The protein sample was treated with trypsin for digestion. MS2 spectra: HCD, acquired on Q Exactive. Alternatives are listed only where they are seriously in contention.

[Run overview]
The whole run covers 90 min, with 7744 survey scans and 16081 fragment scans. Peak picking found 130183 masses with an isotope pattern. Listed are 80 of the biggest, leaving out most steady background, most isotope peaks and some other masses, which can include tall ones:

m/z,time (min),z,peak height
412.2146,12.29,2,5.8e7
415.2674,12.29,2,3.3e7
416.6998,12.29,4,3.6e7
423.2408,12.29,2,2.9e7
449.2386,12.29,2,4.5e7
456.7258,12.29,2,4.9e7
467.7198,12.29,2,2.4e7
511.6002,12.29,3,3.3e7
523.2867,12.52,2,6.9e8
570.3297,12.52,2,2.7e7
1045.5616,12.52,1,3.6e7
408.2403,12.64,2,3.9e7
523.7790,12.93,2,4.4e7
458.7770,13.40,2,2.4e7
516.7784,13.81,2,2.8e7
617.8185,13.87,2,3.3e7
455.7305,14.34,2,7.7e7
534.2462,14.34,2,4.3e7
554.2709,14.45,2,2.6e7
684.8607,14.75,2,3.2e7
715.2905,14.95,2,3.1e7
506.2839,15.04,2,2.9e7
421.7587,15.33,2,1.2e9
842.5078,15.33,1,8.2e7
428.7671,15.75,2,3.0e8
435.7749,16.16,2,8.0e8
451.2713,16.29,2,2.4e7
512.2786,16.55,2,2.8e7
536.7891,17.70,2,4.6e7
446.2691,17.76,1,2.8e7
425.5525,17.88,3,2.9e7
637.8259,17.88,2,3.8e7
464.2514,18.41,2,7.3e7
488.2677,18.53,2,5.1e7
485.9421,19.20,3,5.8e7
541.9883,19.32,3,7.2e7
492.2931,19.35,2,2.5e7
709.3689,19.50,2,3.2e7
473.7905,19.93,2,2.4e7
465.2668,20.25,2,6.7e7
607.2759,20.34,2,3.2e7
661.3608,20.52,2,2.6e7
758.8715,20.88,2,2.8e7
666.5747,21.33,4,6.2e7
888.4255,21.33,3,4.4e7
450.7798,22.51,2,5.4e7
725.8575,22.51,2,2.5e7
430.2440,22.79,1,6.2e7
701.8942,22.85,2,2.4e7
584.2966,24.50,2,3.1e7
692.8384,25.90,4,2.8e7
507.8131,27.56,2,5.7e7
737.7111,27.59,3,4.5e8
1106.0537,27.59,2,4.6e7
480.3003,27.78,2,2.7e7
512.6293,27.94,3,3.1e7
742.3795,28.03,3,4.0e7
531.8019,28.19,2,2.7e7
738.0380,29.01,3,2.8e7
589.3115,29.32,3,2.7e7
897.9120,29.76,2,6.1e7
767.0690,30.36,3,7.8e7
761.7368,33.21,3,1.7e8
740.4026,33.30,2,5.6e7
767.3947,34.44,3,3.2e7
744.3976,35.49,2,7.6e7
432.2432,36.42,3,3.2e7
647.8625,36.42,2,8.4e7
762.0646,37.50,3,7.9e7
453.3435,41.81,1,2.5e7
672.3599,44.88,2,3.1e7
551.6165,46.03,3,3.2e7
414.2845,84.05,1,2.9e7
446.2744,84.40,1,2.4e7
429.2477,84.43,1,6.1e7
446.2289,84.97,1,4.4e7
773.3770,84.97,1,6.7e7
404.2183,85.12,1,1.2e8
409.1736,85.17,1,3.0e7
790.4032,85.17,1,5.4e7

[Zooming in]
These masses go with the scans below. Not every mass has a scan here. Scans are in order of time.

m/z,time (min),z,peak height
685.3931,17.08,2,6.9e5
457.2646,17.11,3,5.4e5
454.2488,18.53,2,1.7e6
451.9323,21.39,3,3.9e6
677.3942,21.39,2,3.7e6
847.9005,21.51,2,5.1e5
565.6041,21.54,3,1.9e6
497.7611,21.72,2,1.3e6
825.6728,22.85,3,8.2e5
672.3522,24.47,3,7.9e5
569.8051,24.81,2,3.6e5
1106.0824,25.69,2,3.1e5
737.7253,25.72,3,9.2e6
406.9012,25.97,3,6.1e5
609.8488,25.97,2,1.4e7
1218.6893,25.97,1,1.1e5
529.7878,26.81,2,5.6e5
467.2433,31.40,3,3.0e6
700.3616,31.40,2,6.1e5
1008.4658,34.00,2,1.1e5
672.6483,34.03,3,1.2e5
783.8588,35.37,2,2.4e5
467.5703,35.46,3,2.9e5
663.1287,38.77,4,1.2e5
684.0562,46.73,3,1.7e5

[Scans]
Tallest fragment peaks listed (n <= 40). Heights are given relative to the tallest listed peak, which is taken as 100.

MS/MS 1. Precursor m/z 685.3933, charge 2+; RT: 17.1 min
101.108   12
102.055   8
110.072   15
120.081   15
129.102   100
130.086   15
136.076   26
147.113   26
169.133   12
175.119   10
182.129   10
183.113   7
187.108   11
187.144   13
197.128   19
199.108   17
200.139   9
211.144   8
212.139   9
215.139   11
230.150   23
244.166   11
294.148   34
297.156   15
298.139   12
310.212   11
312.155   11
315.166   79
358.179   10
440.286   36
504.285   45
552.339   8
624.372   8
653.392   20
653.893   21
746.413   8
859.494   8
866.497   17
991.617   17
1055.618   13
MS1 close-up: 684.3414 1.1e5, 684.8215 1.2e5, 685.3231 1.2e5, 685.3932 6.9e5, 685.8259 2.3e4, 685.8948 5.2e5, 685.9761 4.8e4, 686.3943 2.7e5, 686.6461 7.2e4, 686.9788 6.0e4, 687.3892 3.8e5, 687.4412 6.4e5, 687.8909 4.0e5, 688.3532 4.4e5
Explained peaks:
* 147.113 = y1+
* 294.148 = y2+
* 504.285 = y4+
* 746.413 = y6+
* 859.494 = y7+
* 1055.618 = y9+
* 200.139 = b2+
* 315.166 = b3+
* 624.372 = b6+
* 866.497 = b8+
* 129.102 = y1-H2O+
* 130.086 = y1-NH3+
* 230.150 = y2-CH4SO+
* 440.286 = y4-CH4SO+
* 991.617 = y9-CH4SO+
* 182.129 = b2-H2O+
* 183.113 = b2-NH3+
* 297.156 = b3-H2O+
* 298.139 = b3-NH3+
* 101.108 = a1+
* 653.392 = prec-CH4SO++
* 169.133 = internal PV-CO
* 197.128 = internal PV
* 211.144 = internal PI
* 310.212 = internal PVL
* 312.155 = internal DPV
* 358.179 = internal PIM[Oxidation]
* 552.339 = internal PVLLE
* 102.055 = immonium E
* 653.893 = prec-CH4SO++ M+1
Best candidate: KADPVLLEPIM[Oxidation]K, very strong

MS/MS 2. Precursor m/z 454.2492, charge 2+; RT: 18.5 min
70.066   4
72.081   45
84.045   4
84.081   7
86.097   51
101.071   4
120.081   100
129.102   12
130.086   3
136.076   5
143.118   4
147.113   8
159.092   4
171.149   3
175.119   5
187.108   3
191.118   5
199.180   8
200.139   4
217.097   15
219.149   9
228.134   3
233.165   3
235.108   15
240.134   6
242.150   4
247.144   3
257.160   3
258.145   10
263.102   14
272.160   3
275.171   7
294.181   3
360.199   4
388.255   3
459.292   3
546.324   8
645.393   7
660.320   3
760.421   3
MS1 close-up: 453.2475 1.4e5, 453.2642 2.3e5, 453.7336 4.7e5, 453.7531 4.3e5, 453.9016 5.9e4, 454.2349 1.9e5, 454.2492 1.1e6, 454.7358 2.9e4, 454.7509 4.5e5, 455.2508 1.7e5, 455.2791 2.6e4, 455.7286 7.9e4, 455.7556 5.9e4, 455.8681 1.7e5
Explained peaks:
* 147.113 = y1+
* 275.171 = y2+
* 388.255 = y3+
* 459.292 = y4+
* 546.324 = y5+
* 645.393 = y6+
* 760.421 = y7+
* 263.102 = b2+
* 129.102 = y1-H2O+
* 130.086 = y1-NH3+
* 257.160 = y2-H2O+
* 258.145 = y2-NH3+
* 235.108 = a2+
* 187.108 = internal VS
* 242.150 = internal LQ
* 272.160 = internal SAL
* 72.081 = immonium V
* 84.045 = immonium Q-NH3
* 84.081 = immonium K-NH3
* 86.097 = immonium L/I
* 101.071 = immonium Q
* 120.081 = immonium F
Best candidate: FDVSALQK, very strong

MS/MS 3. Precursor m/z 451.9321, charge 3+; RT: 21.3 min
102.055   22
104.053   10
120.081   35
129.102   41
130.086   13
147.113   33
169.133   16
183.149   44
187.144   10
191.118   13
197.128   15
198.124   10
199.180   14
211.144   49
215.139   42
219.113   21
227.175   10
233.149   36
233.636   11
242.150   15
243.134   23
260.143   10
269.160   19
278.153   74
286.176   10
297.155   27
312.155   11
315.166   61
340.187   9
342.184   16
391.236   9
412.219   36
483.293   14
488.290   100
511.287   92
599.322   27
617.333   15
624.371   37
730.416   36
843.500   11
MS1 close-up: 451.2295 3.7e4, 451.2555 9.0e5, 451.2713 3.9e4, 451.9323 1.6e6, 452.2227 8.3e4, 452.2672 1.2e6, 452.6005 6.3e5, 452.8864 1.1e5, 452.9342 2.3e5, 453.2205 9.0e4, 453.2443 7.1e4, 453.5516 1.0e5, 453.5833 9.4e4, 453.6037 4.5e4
Relative to scan 1, the neutral mass is about 16.00 Da lighter. Shared peaks include that scan's b3+, b6+ and y1+. Moved by the same mass: scan 1's y2+ to 278.153, y4+ to 488.290, y6+ to 730.416, y7+ to 843.500.
Explained peaks:
* 147.113 = y1+
* 278.153 = y2+
* 391.236 = y3+
* 488.290 = y4+
* 617.333 = y5+
* 730.416 = y6+
* 843.500 = y7+
* 315.166 = b3+
* 412.219 = b4+
* 511.287 = b5+
* 624.371 = b6+
* 129.102 = y1-H2O+
* 130.086 = y1-NH3+
* 260.143 = y2-H2O+
* 599.322 = y5-H2O+
* 297.155 = b3-H2O+
* 483.293 = a5+
* 169.133 = internal PV-CO
* 183.149 = internal PI-CO
* 197.128 = internal PV
* 199.180 = internal LL-CO
* 211.144 = internal PI
* 215.139 = internal LE-CO
* 227.175 = internal LL
* 243.134 = internal LE
* 312.155 = internal DPV
* 340.187 = internal LEP
* 342.184 = internal PIM
* 102.055 = immonium E
* 104.053 = immonium M
Best candidate: KADPVLLEPIMK, very strong

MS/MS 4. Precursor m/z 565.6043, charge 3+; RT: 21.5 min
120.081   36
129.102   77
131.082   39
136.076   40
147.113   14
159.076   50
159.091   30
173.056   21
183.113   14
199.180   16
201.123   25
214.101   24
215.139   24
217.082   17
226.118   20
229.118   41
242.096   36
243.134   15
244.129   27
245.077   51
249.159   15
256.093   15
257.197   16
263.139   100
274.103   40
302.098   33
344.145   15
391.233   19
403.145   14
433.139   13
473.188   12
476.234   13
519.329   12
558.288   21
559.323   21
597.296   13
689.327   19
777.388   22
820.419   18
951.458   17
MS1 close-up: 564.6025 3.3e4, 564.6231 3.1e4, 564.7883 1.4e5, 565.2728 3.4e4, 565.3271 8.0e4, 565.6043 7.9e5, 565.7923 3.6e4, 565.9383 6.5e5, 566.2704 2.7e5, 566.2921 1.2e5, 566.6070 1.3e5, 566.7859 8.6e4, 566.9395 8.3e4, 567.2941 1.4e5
Explained peaks:
* 263.139 = y2+
* 391.233 = y3+
* 519.329 = y4+
* 820.419 = y7+
* 951.458 = y8+
* 476.234 = y8++
* 597.296 = y10++
* 159.076 = b2+
* 274.103 = b3+
* 403.145 = b4+
* 256.093 = b3-H2O+
* 131.082 = a2+
* 302.098 = internal GDE
* 344.145 = internal DEV
* 433.139 = internal MADD
* 473.188 = internal DEVE
* 120.081 = immonium F
Best candidate: TGDEVELMADDKKPF, very strong

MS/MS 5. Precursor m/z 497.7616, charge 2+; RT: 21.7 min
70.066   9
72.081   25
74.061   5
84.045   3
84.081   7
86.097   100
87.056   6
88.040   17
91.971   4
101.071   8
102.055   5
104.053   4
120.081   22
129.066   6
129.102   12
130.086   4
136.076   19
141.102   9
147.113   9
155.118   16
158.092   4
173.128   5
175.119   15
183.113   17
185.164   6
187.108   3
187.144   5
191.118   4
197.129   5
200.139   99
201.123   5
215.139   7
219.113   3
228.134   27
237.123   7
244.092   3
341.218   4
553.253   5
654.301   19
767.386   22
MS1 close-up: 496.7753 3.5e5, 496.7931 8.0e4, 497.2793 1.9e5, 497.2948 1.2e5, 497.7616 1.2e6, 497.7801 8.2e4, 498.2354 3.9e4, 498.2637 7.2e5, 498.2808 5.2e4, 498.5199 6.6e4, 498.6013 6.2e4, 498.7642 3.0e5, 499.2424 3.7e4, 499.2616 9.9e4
Explained peaks:
* 175.119 = y1+
* 553.253 = y4+
* 654.301 = y5+
* 767.386 = y6+
* 228.134 = b2+
* 341.218 = b3+
* 158.092 = y1-NH3+
* 87.056 = a1+
* 200.139 = a2+
* 187.144 = internal IT-CO
* 191.118 = internal FA-CO
* 197.129 = internal IT-H2O
* 215.139 = internal IT
* 219.113 = internal FA
* 74.061 = immonium T
* 86.097 = immonium L/I
* 120.081 = immonium F
Best candidate: NIITC[Carbamidomethyl]FAR, very strong

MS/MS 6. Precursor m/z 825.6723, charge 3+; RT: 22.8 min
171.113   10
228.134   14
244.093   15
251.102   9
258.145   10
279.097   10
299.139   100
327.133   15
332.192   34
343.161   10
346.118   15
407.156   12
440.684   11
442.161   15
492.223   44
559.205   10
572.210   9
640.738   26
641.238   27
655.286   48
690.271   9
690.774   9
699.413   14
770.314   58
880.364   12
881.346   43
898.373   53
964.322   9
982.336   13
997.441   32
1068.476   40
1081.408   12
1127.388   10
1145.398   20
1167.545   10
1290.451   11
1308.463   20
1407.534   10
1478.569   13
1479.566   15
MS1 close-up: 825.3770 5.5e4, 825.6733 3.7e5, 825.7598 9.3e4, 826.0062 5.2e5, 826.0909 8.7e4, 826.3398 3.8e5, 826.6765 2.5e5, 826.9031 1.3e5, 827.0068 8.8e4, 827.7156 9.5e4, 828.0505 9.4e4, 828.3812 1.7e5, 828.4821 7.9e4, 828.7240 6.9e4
Explained peaks:
* 332.192 = y3+
* 492.223 = y4+
* 655.286 = y5+
* 770.314 = y6+
* 898.373 = y7+
* 997.441 = y8+
* 1068.476 = y9+
* 1167.545 = y10+
* 327.133 = b2+
* 442.161 = b3+
* 1145.398 = b9+
* 1308.463 = b10+
* 1407.534 = b11+
* 1478.569 = b12+
* 258.145 = y2-NH3+
* 880.364 = y7-H2O+
* 881.346 = y7-NH3+
* 440.684 = y7-H2O++
* 1127.388 = b9-H2O+
* 1290.451 = b10-H2O+
* 299.139 = a2+
* 171.113 = internal VA
* 228.134 = internal VQ
* 244.093 = internal QD
* 251.102 = internal SY
* 279.097 = internal YD
* 343.161 = internal VQD
* 346.118 = internal C[Carbamidomethyl]GQ
* 407.156 = internal QDY
* 1479.566 = b12+ M+1
Best candidate: YYDFDGHC[Carbamidomethyl]SYVAVQDYC[Carbamidomethyl]GQK, very strong

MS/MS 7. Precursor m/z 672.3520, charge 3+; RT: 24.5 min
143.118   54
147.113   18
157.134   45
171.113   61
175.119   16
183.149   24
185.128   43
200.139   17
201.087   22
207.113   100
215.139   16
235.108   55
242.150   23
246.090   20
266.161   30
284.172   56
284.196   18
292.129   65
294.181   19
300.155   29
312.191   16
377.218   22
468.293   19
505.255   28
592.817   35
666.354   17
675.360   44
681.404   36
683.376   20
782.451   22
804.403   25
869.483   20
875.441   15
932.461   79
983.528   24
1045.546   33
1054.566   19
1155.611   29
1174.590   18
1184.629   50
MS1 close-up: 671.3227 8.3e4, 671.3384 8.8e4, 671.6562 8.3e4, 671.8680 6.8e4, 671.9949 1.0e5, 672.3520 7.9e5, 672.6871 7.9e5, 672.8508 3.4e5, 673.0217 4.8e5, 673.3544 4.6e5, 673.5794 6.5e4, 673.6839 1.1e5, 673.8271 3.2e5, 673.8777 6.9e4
Explained peaks:
* 147.113 = y1+
* 683.376 = y6+
* 171.113 = b2+
* 242.150 = b3+
* 143.118 = a2+
Best candidate: GLAYIAIQ[Deamidated]EDGTVKSSFSK, weak or GLAYIAIQEDGTVKSSFSK picked at isotope +1, very weak

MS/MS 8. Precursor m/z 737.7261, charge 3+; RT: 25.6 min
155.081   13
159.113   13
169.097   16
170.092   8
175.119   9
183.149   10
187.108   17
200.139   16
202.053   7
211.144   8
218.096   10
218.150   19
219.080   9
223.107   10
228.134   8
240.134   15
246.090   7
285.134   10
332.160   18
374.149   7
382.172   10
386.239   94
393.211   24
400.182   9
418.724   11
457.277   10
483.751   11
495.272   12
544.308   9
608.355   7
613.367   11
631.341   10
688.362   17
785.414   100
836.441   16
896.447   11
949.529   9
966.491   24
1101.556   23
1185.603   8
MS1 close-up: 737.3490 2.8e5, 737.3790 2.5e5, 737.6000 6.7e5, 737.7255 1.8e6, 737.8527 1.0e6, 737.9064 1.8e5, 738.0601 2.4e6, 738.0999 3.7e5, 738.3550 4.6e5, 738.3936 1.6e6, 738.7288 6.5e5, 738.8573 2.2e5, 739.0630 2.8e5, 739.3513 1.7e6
Explained peaks:
* 218.150 = y2+
* 386.239 = y4+
* 457.277 = y5+
* 544.308 = y6+
* 631.341 = y7+
* 688.362 = y8+
* 785.414 = y9+
* 393.211 = y9++
* 187.108 = b2+
* 1185.603 = b10+
* 200.139 = y2-H2O+
* 896.447 = y10-NH3+
* 169.097 = b2-H2O+
* 332.160 = b3-H2O+
* 159.113 = a2+
* 155.081 = internal PG
* 183.149 = internal PI-CO
* 211.144 = internal PI
* 228.134 = internal IN
* 240.134 = internal APA
* 285.134 = internal FH
* 400.182 = internal PGSSA
* 495.272 = internal PIFH
* 608.355 = internal PIFHI
Best candidate: VSYPIFHINNIQPGSSAPAAK, strong

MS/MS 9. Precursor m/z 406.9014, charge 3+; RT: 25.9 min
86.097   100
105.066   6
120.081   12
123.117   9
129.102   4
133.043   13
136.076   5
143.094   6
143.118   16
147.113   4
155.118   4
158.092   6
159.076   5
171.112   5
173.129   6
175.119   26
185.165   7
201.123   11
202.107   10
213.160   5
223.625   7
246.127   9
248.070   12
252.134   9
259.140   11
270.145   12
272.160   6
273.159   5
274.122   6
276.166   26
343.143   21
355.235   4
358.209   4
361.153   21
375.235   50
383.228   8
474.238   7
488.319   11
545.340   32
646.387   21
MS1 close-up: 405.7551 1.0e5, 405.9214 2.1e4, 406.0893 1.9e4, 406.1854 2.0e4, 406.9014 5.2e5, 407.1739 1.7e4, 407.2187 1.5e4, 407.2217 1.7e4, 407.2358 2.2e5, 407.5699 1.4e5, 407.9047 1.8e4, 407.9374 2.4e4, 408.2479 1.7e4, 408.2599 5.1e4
Explained peaks:
* 175.119 = y1+
* 276.166 = y2+
* 375.235 = y3+
* 488.319 = y4+
* 545.340 = y5+
* 646.387 = y6+
* 201.123 = b2+
* 361.153 = b3+
* 474.238 = b4+
* 158.092 = y1-NH3+
* 259.140 = y2-NH3+
* 358.209 = y3-NH3+
* 343.143 = b3-H2O+
* 173.129 = a2+
* 143.118 = internal GL-CO
* 159.076 = internal TG
* 171.112 = internal GL
* 185.165 = internal LV-CO
* 213.160 = internal LV
* 246.127 = internal C[Carbamidomethyl]L-CO
* 248.070 = internal SC[Carbamidomethyl]
* 272.160 = internal TGL
* 274.122 = internal C[Carbamidomethyl]L
* 86.097 = immonium L/I
* 133.043 = immonium C(cam)
Best candidate: LSC[Carbamidomethyl]LVTGLVTR, very strong

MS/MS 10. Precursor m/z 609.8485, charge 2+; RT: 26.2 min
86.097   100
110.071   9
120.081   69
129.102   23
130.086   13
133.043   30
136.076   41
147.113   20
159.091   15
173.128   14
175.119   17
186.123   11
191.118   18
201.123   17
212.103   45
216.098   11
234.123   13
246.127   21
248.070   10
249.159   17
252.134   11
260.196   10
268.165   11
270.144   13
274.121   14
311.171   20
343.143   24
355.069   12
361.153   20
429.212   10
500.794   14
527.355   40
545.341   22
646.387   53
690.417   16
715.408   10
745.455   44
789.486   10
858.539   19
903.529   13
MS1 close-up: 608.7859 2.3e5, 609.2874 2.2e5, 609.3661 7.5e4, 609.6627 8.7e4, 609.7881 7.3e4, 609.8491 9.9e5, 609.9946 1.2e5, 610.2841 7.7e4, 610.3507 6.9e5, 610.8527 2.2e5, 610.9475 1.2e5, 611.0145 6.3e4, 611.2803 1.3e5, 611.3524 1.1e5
The same neutral mass as scan 9, at another charge and at about the same time. The peaks in common include that scan's b2+, b3+, y1+, y5+ and y6+.
Explained peaks:
* 175.119 = y1+
* 545.341 = y5+
* 646.387 = y6+
* 745.455 = y7+
* 858.539 = y8+
* 201.123 = b2+
* 361.153 = b3+
* 343.143 = b3-H2O+
* 173.128 = a2+
* 86.097 = immonium L/I
* 133.043 = immonium C(cam)
Best candidate: LSC[Carbamidomethyl]LVTGLVTR, very strong

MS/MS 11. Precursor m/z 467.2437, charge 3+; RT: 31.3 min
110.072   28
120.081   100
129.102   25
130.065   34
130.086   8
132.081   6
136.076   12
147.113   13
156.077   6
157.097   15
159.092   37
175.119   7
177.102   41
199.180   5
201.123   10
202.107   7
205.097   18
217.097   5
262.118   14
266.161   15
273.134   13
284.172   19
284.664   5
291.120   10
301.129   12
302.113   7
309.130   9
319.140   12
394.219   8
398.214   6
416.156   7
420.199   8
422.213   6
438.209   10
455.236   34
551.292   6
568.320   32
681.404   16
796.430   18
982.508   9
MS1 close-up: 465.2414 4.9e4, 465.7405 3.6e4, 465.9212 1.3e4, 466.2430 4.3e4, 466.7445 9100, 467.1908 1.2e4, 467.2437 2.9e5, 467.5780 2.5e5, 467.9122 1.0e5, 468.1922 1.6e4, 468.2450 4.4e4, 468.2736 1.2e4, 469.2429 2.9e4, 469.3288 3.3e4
Explained peaks:
* 147.113 = y1+
* 284.172 = y2+
* 398.214 = y3+
* 455.236 = y4+
* 568.320 = y5+
* 284.664 = y5++
* 681.404 = y6+
* 796.430 = y7+
* 982.508 = y8+
* 157.097 = b2+
* 130.086 = y1-NH3+
* 266.161 = y2-H2O+
* 438.209 = y4-NH3+
* 551.292 = y5-NH3+
* 129.102 = a2+
* 177.102 = internal GF-CO
* 205.097 = internal GF
* 262.118 = internal FN
* 273.134 = internal NW-CO
* 301.129 = internal NW
* 302.113 = internal WD
* 309.130 = internal GNH
* 319.140 = internal GFN
* 416.156 = internal NWD
* 422.213 = internal LGNH
* 110.072 = immonium H
* 120.081 = immonium F
* 159.092 = immonium W
Best candidate: VGFNWDILGNHK, very strong

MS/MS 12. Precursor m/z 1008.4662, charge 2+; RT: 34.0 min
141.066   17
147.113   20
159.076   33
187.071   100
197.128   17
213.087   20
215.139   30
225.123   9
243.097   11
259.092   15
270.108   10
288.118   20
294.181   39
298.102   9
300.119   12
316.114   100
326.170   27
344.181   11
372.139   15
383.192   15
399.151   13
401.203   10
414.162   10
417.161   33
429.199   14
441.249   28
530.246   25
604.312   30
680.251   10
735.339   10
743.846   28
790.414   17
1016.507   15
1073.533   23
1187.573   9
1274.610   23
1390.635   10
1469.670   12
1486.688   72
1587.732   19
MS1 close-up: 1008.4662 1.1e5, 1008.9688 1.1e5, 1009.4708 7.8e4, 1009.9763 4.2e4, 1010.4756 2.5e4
Explained peaks:
* 147.113 = y1+
* 294.181 = y2+
* 441.249 = y3+
* 604.312 = y4+
* 790.414 = y6+
* 1016.507 = y8+
* 1073.533 = y9+
* 1187.573 = y10+
* 1274.610 = y11+
* 1486.688 = y13+
* 743.846 = y13++
* 1587.732 = y14+
* 187.071 = b2+
* 316.114 = b3+
* 429.199 = b4+
* 530.246 = b5+
* 1469.670 = y13-NH3+
* 735.339 = y13-NH3++
* 298.102 = b3-H2O+
* 159.076 = a2+
* 288.118 = a3+
* 401.203 = a4+
* 197.128 = internal IT-H2O
* 213.087 = internal PD
* 215.139 = internal IT
* 259.092 = internal EE
* 300.119 = internal PDS
* 326.170 = internal EIT-H2O
* 344.181 = internal EIT
* 414.162 = internal PDSN
Best candidate: GEEITPDSNGPESVYFFK, very strong

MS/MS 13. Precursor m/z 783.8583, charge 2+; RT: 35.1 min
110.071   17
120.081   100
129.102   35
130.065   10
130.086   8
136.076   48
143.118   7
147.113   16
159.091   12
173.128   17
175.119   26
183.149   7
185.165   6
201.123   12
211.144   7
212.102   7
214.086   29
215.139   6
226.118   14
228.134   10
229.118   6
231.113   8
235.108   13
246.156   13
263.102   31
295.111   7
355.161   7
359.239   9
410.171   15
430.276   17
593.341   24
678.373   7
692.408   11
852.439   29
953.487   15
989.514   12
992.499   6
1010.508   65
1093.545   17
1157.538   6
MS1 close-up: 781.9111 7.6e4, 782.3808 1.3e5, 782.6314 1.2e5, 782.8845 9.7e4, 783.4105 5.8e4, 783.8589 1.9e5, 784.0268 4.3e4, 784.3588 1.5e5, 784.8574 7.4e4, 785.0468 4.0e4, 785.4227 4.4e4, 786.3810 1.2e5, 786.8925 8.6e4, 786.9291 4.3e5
Explained peaks:
* 175.119 = y1+
* 246.156 = y2+
* 359.239 = y3+
* 430.276 = y4+
* 593.341 = y5+
* 692.408 = y6+
* 852.439 = y7+
* 953.487 = y8+
* 1010.508 = y9+
* 1157.538 = y10+
* 263.102 = b2+
* 410.171 = b3+
* 992.499 = y9-H2O+
* 1093.545 = y10-CH4SO+
* 235.108 = a2+
* 295.111 = internal FM[Oxidation]
* 120.081 = immonium F
* 136.076 = immonium Y
Best candidate: FDFM[Oxidation]GTC[Carbamidomethyl]VYALAR, very strong

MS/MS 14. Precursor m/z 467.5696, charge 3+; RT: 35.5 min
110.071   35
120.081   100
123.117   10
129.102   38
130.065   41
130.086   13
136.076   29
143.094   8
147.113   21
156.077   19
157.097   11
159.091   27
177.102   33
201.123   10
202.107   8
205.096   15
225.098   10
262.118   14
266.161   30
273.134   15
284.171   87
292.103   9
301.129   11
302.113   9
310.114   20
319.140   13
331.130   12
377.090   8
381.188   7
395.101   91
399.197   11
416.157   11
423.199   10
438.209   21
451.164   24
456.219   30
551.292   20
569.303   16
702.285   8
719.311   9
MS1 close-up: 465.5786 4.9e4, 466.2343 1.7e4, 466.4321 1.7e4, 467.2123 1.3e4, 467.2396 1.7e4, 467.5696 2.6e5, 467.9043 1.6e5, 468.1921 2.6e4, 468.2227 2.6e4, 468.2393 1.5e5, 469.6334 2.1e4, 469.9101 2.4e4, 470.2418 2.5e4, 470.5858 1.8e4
Compared with scan 11, the neutral mass is about 0.98 Da heavier. Recurring here: that scan's b2+, y1+ and y2+. Shifted by that mass: scan 11's y3+ to 399.197, y4+ to 456.219, y5+ to 569.303.
Explained peaks:
* 147.113 = y1+
* 284.171 = y2+
* 399.197 = y3+
* 456.219 = y4+
* 569.303 = y5+
* 157.097 = b2+
* 719.311 = b6+
* 130.086 = y1-NH3+
* 266.161 = y2-H2O+
* 381.188 = y3-H2O+
* 438.209 = y4-H2O+
* 702.285 = b6-NH3+
* 129.102 = a2+
* 177.102 = internal GF-CO
* 205.096 = internal GF
* 262.118 = internal FN
* 273.134 = internal NW-CO
* 301.129 = internal NW
* 302.113 = internal WD
* 310.114 = internal GN[Deamidated]H
* 319.140 = internal GFN
* 416.157 = internal NWD
* 423.199 = internal LGN[Deamidated]H
* 110.071 = immonium H
* 120.081 = immonium F
* 159.091 = immonium W
Best candidate: VGFNWDILGN[Deamidated]HK, very strong

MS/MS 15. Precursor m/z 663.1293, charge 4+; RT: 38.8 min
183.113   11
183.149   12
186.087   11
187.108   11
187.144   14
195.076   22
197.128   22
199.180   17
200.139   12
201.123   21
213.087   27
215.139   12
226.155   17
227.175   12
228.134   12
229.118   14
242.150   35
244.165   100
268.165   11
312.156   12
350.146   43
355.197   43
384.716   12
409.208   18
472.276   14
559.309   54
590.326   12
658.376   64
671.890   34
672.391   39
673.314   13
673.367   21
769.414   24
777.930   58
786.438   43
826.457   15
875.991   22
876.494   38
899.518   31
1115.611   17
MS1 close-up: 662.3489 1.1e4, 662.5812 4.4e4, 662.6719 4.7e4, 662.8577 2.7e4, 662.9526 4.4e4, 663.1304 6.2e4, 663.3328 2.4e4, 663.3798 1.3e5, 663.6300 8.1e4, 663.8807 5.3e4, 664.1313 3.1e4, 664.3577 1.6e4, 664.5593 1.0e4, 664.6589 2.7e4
Explained peaks:
* 244.165 = y2+
* 187.108 = y3++
* 472.276 = y4+
* 559.309 = y5+
* 658.376 = y6+
* 899.518 = y8+
* 213.087 = b2+
* 350.146 = b3+
* 673.367 = b6+
* 1115.611 = b10+
* 671.890 = b12++
* 777.930 = b14++
* 826.457 = b15++
* 875.991 = b16++
* 226.155 = y2-H2O+
* 355.197 = y3-H2O+
* 769.414 = y7-NH3+
* 384.716 = y7-H2O++
* 195.076 = b2-H2O+
* 183.113 = internal SL-H2O
* 197.128 = internal VP
* 199.180 = internal LI-CO
* 200.139 = internal QV-CO
* 201.123 = internal SL
* 227.175 = internal LI
* 228.134 = internal QV
* 229.118 = internal VE
* 242.150 = internal IQ
* 312.156 = internal VPD
* 409.208 = internal VPDP
* 672.391 = b12++ M+1
* 876.494 = b16++ M+1
Best candidate: PDHPLILESLKVPDPVIQVSVEPK, very strong

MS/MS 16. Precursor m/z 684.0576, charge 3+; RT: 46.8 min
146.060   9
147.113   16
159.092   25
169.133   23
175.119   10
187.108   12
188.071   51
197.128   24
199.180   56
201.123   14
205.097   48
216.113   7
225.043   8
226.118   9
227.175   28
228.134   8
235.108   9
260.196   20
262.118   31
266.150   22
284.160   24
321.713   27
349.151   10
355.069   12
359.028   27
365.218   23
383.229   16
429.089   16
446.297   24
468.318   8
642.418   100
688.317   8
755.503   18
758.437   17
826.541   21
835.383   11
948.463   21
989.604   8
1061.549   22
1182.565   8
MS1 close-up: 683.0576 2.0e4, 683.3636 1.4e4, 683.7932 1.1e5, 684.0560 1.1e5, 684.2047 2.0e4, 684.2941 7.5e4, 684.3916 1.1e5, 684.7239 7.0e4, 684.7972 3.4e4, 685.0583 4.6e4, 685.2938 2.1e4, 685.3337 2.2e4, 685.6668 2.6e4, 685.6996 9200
Explained peaks:
* 147.113 = y1+
* 260.196 = y2+
* 446.297 = y4+
* 642.418 = y6+
* 321.713 = y6++
* 755.503 = y7+
* 826.541 = y8+
* 989.604 = y9+
* 227.175 = b2+
* 948.463 = b8+
* 1061.549 = b9+
* 199.180 = a2+
* 169.133 = internal PV-CO
* 187.108 = internal VS
* 197.128 = internal PV
* 235.108 = internal YA
* 266.150 = internal PVS-H2O
* 284.160 = internal PVS
* 383.229 = internal PVSV
Best candidate: LLFTDKDDLYALPVSVLK, very strong

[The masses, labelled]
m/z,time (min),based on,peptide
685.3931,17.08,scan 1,KADPVLLEPIM[Oxidation]K
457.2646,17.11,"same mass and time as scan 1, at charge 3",KADPVLLEPIM[Oxidation]K
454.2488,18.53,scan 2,FDVSALQK
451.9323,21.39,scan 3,KADPVLLEPIMK
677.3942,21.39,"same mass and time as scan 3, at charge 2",KADPVLLEPIMK
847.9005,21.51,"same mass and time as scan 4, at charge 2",TGDEVELMADDKKPF
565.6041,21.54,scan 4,TGDEVELMADDKKPF
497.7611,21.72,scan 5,NIITC[Carbamidomethyl]FAR
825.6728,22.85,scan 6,YYDFDGHC[Carbamidomethyl]SYVAVQDYC[Carbamidomethyl]GQK
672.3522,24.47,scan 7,GLAYIAIQ[Deamidated]EDGTVKSSFSK (only a guess)
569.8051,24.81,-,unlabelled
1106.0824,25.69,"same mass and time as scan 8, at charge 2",VSYPIFHINNIQPGSSAPAAK
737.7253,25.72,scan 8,VSYPIFHINNIQPGSSAPAAK
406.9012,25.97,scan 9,LSC[Carbamidomethyl]LVTGLVTR
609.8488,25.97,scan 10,LSC[Carbamidomethyl]LVTGLVTR
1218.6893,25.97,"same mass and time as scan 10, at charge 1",LSC[Carbamidomethyl]LVTGLVTR
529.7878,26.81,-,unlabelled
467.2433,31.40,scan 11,VGFNWDILGNHK
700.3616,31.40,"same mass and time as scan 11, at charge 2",VGFNWDILGNHK
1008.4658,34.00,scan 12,GEEITPDSNGPESVYFFK
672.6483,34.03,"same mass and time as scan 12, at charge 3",GEEITPDSNGPESVYFFK
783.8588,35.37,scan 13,FDFM[Oxidation]GTC[Carbamidomethyl]VYALAR
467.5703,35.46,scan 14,VGFNWDILGN[Deamidated]HK
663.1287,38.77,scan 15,PDHPLILESLKVPDPVIQVSVEPK
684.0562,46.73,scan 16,LLFTDKDDLYALPVSVLK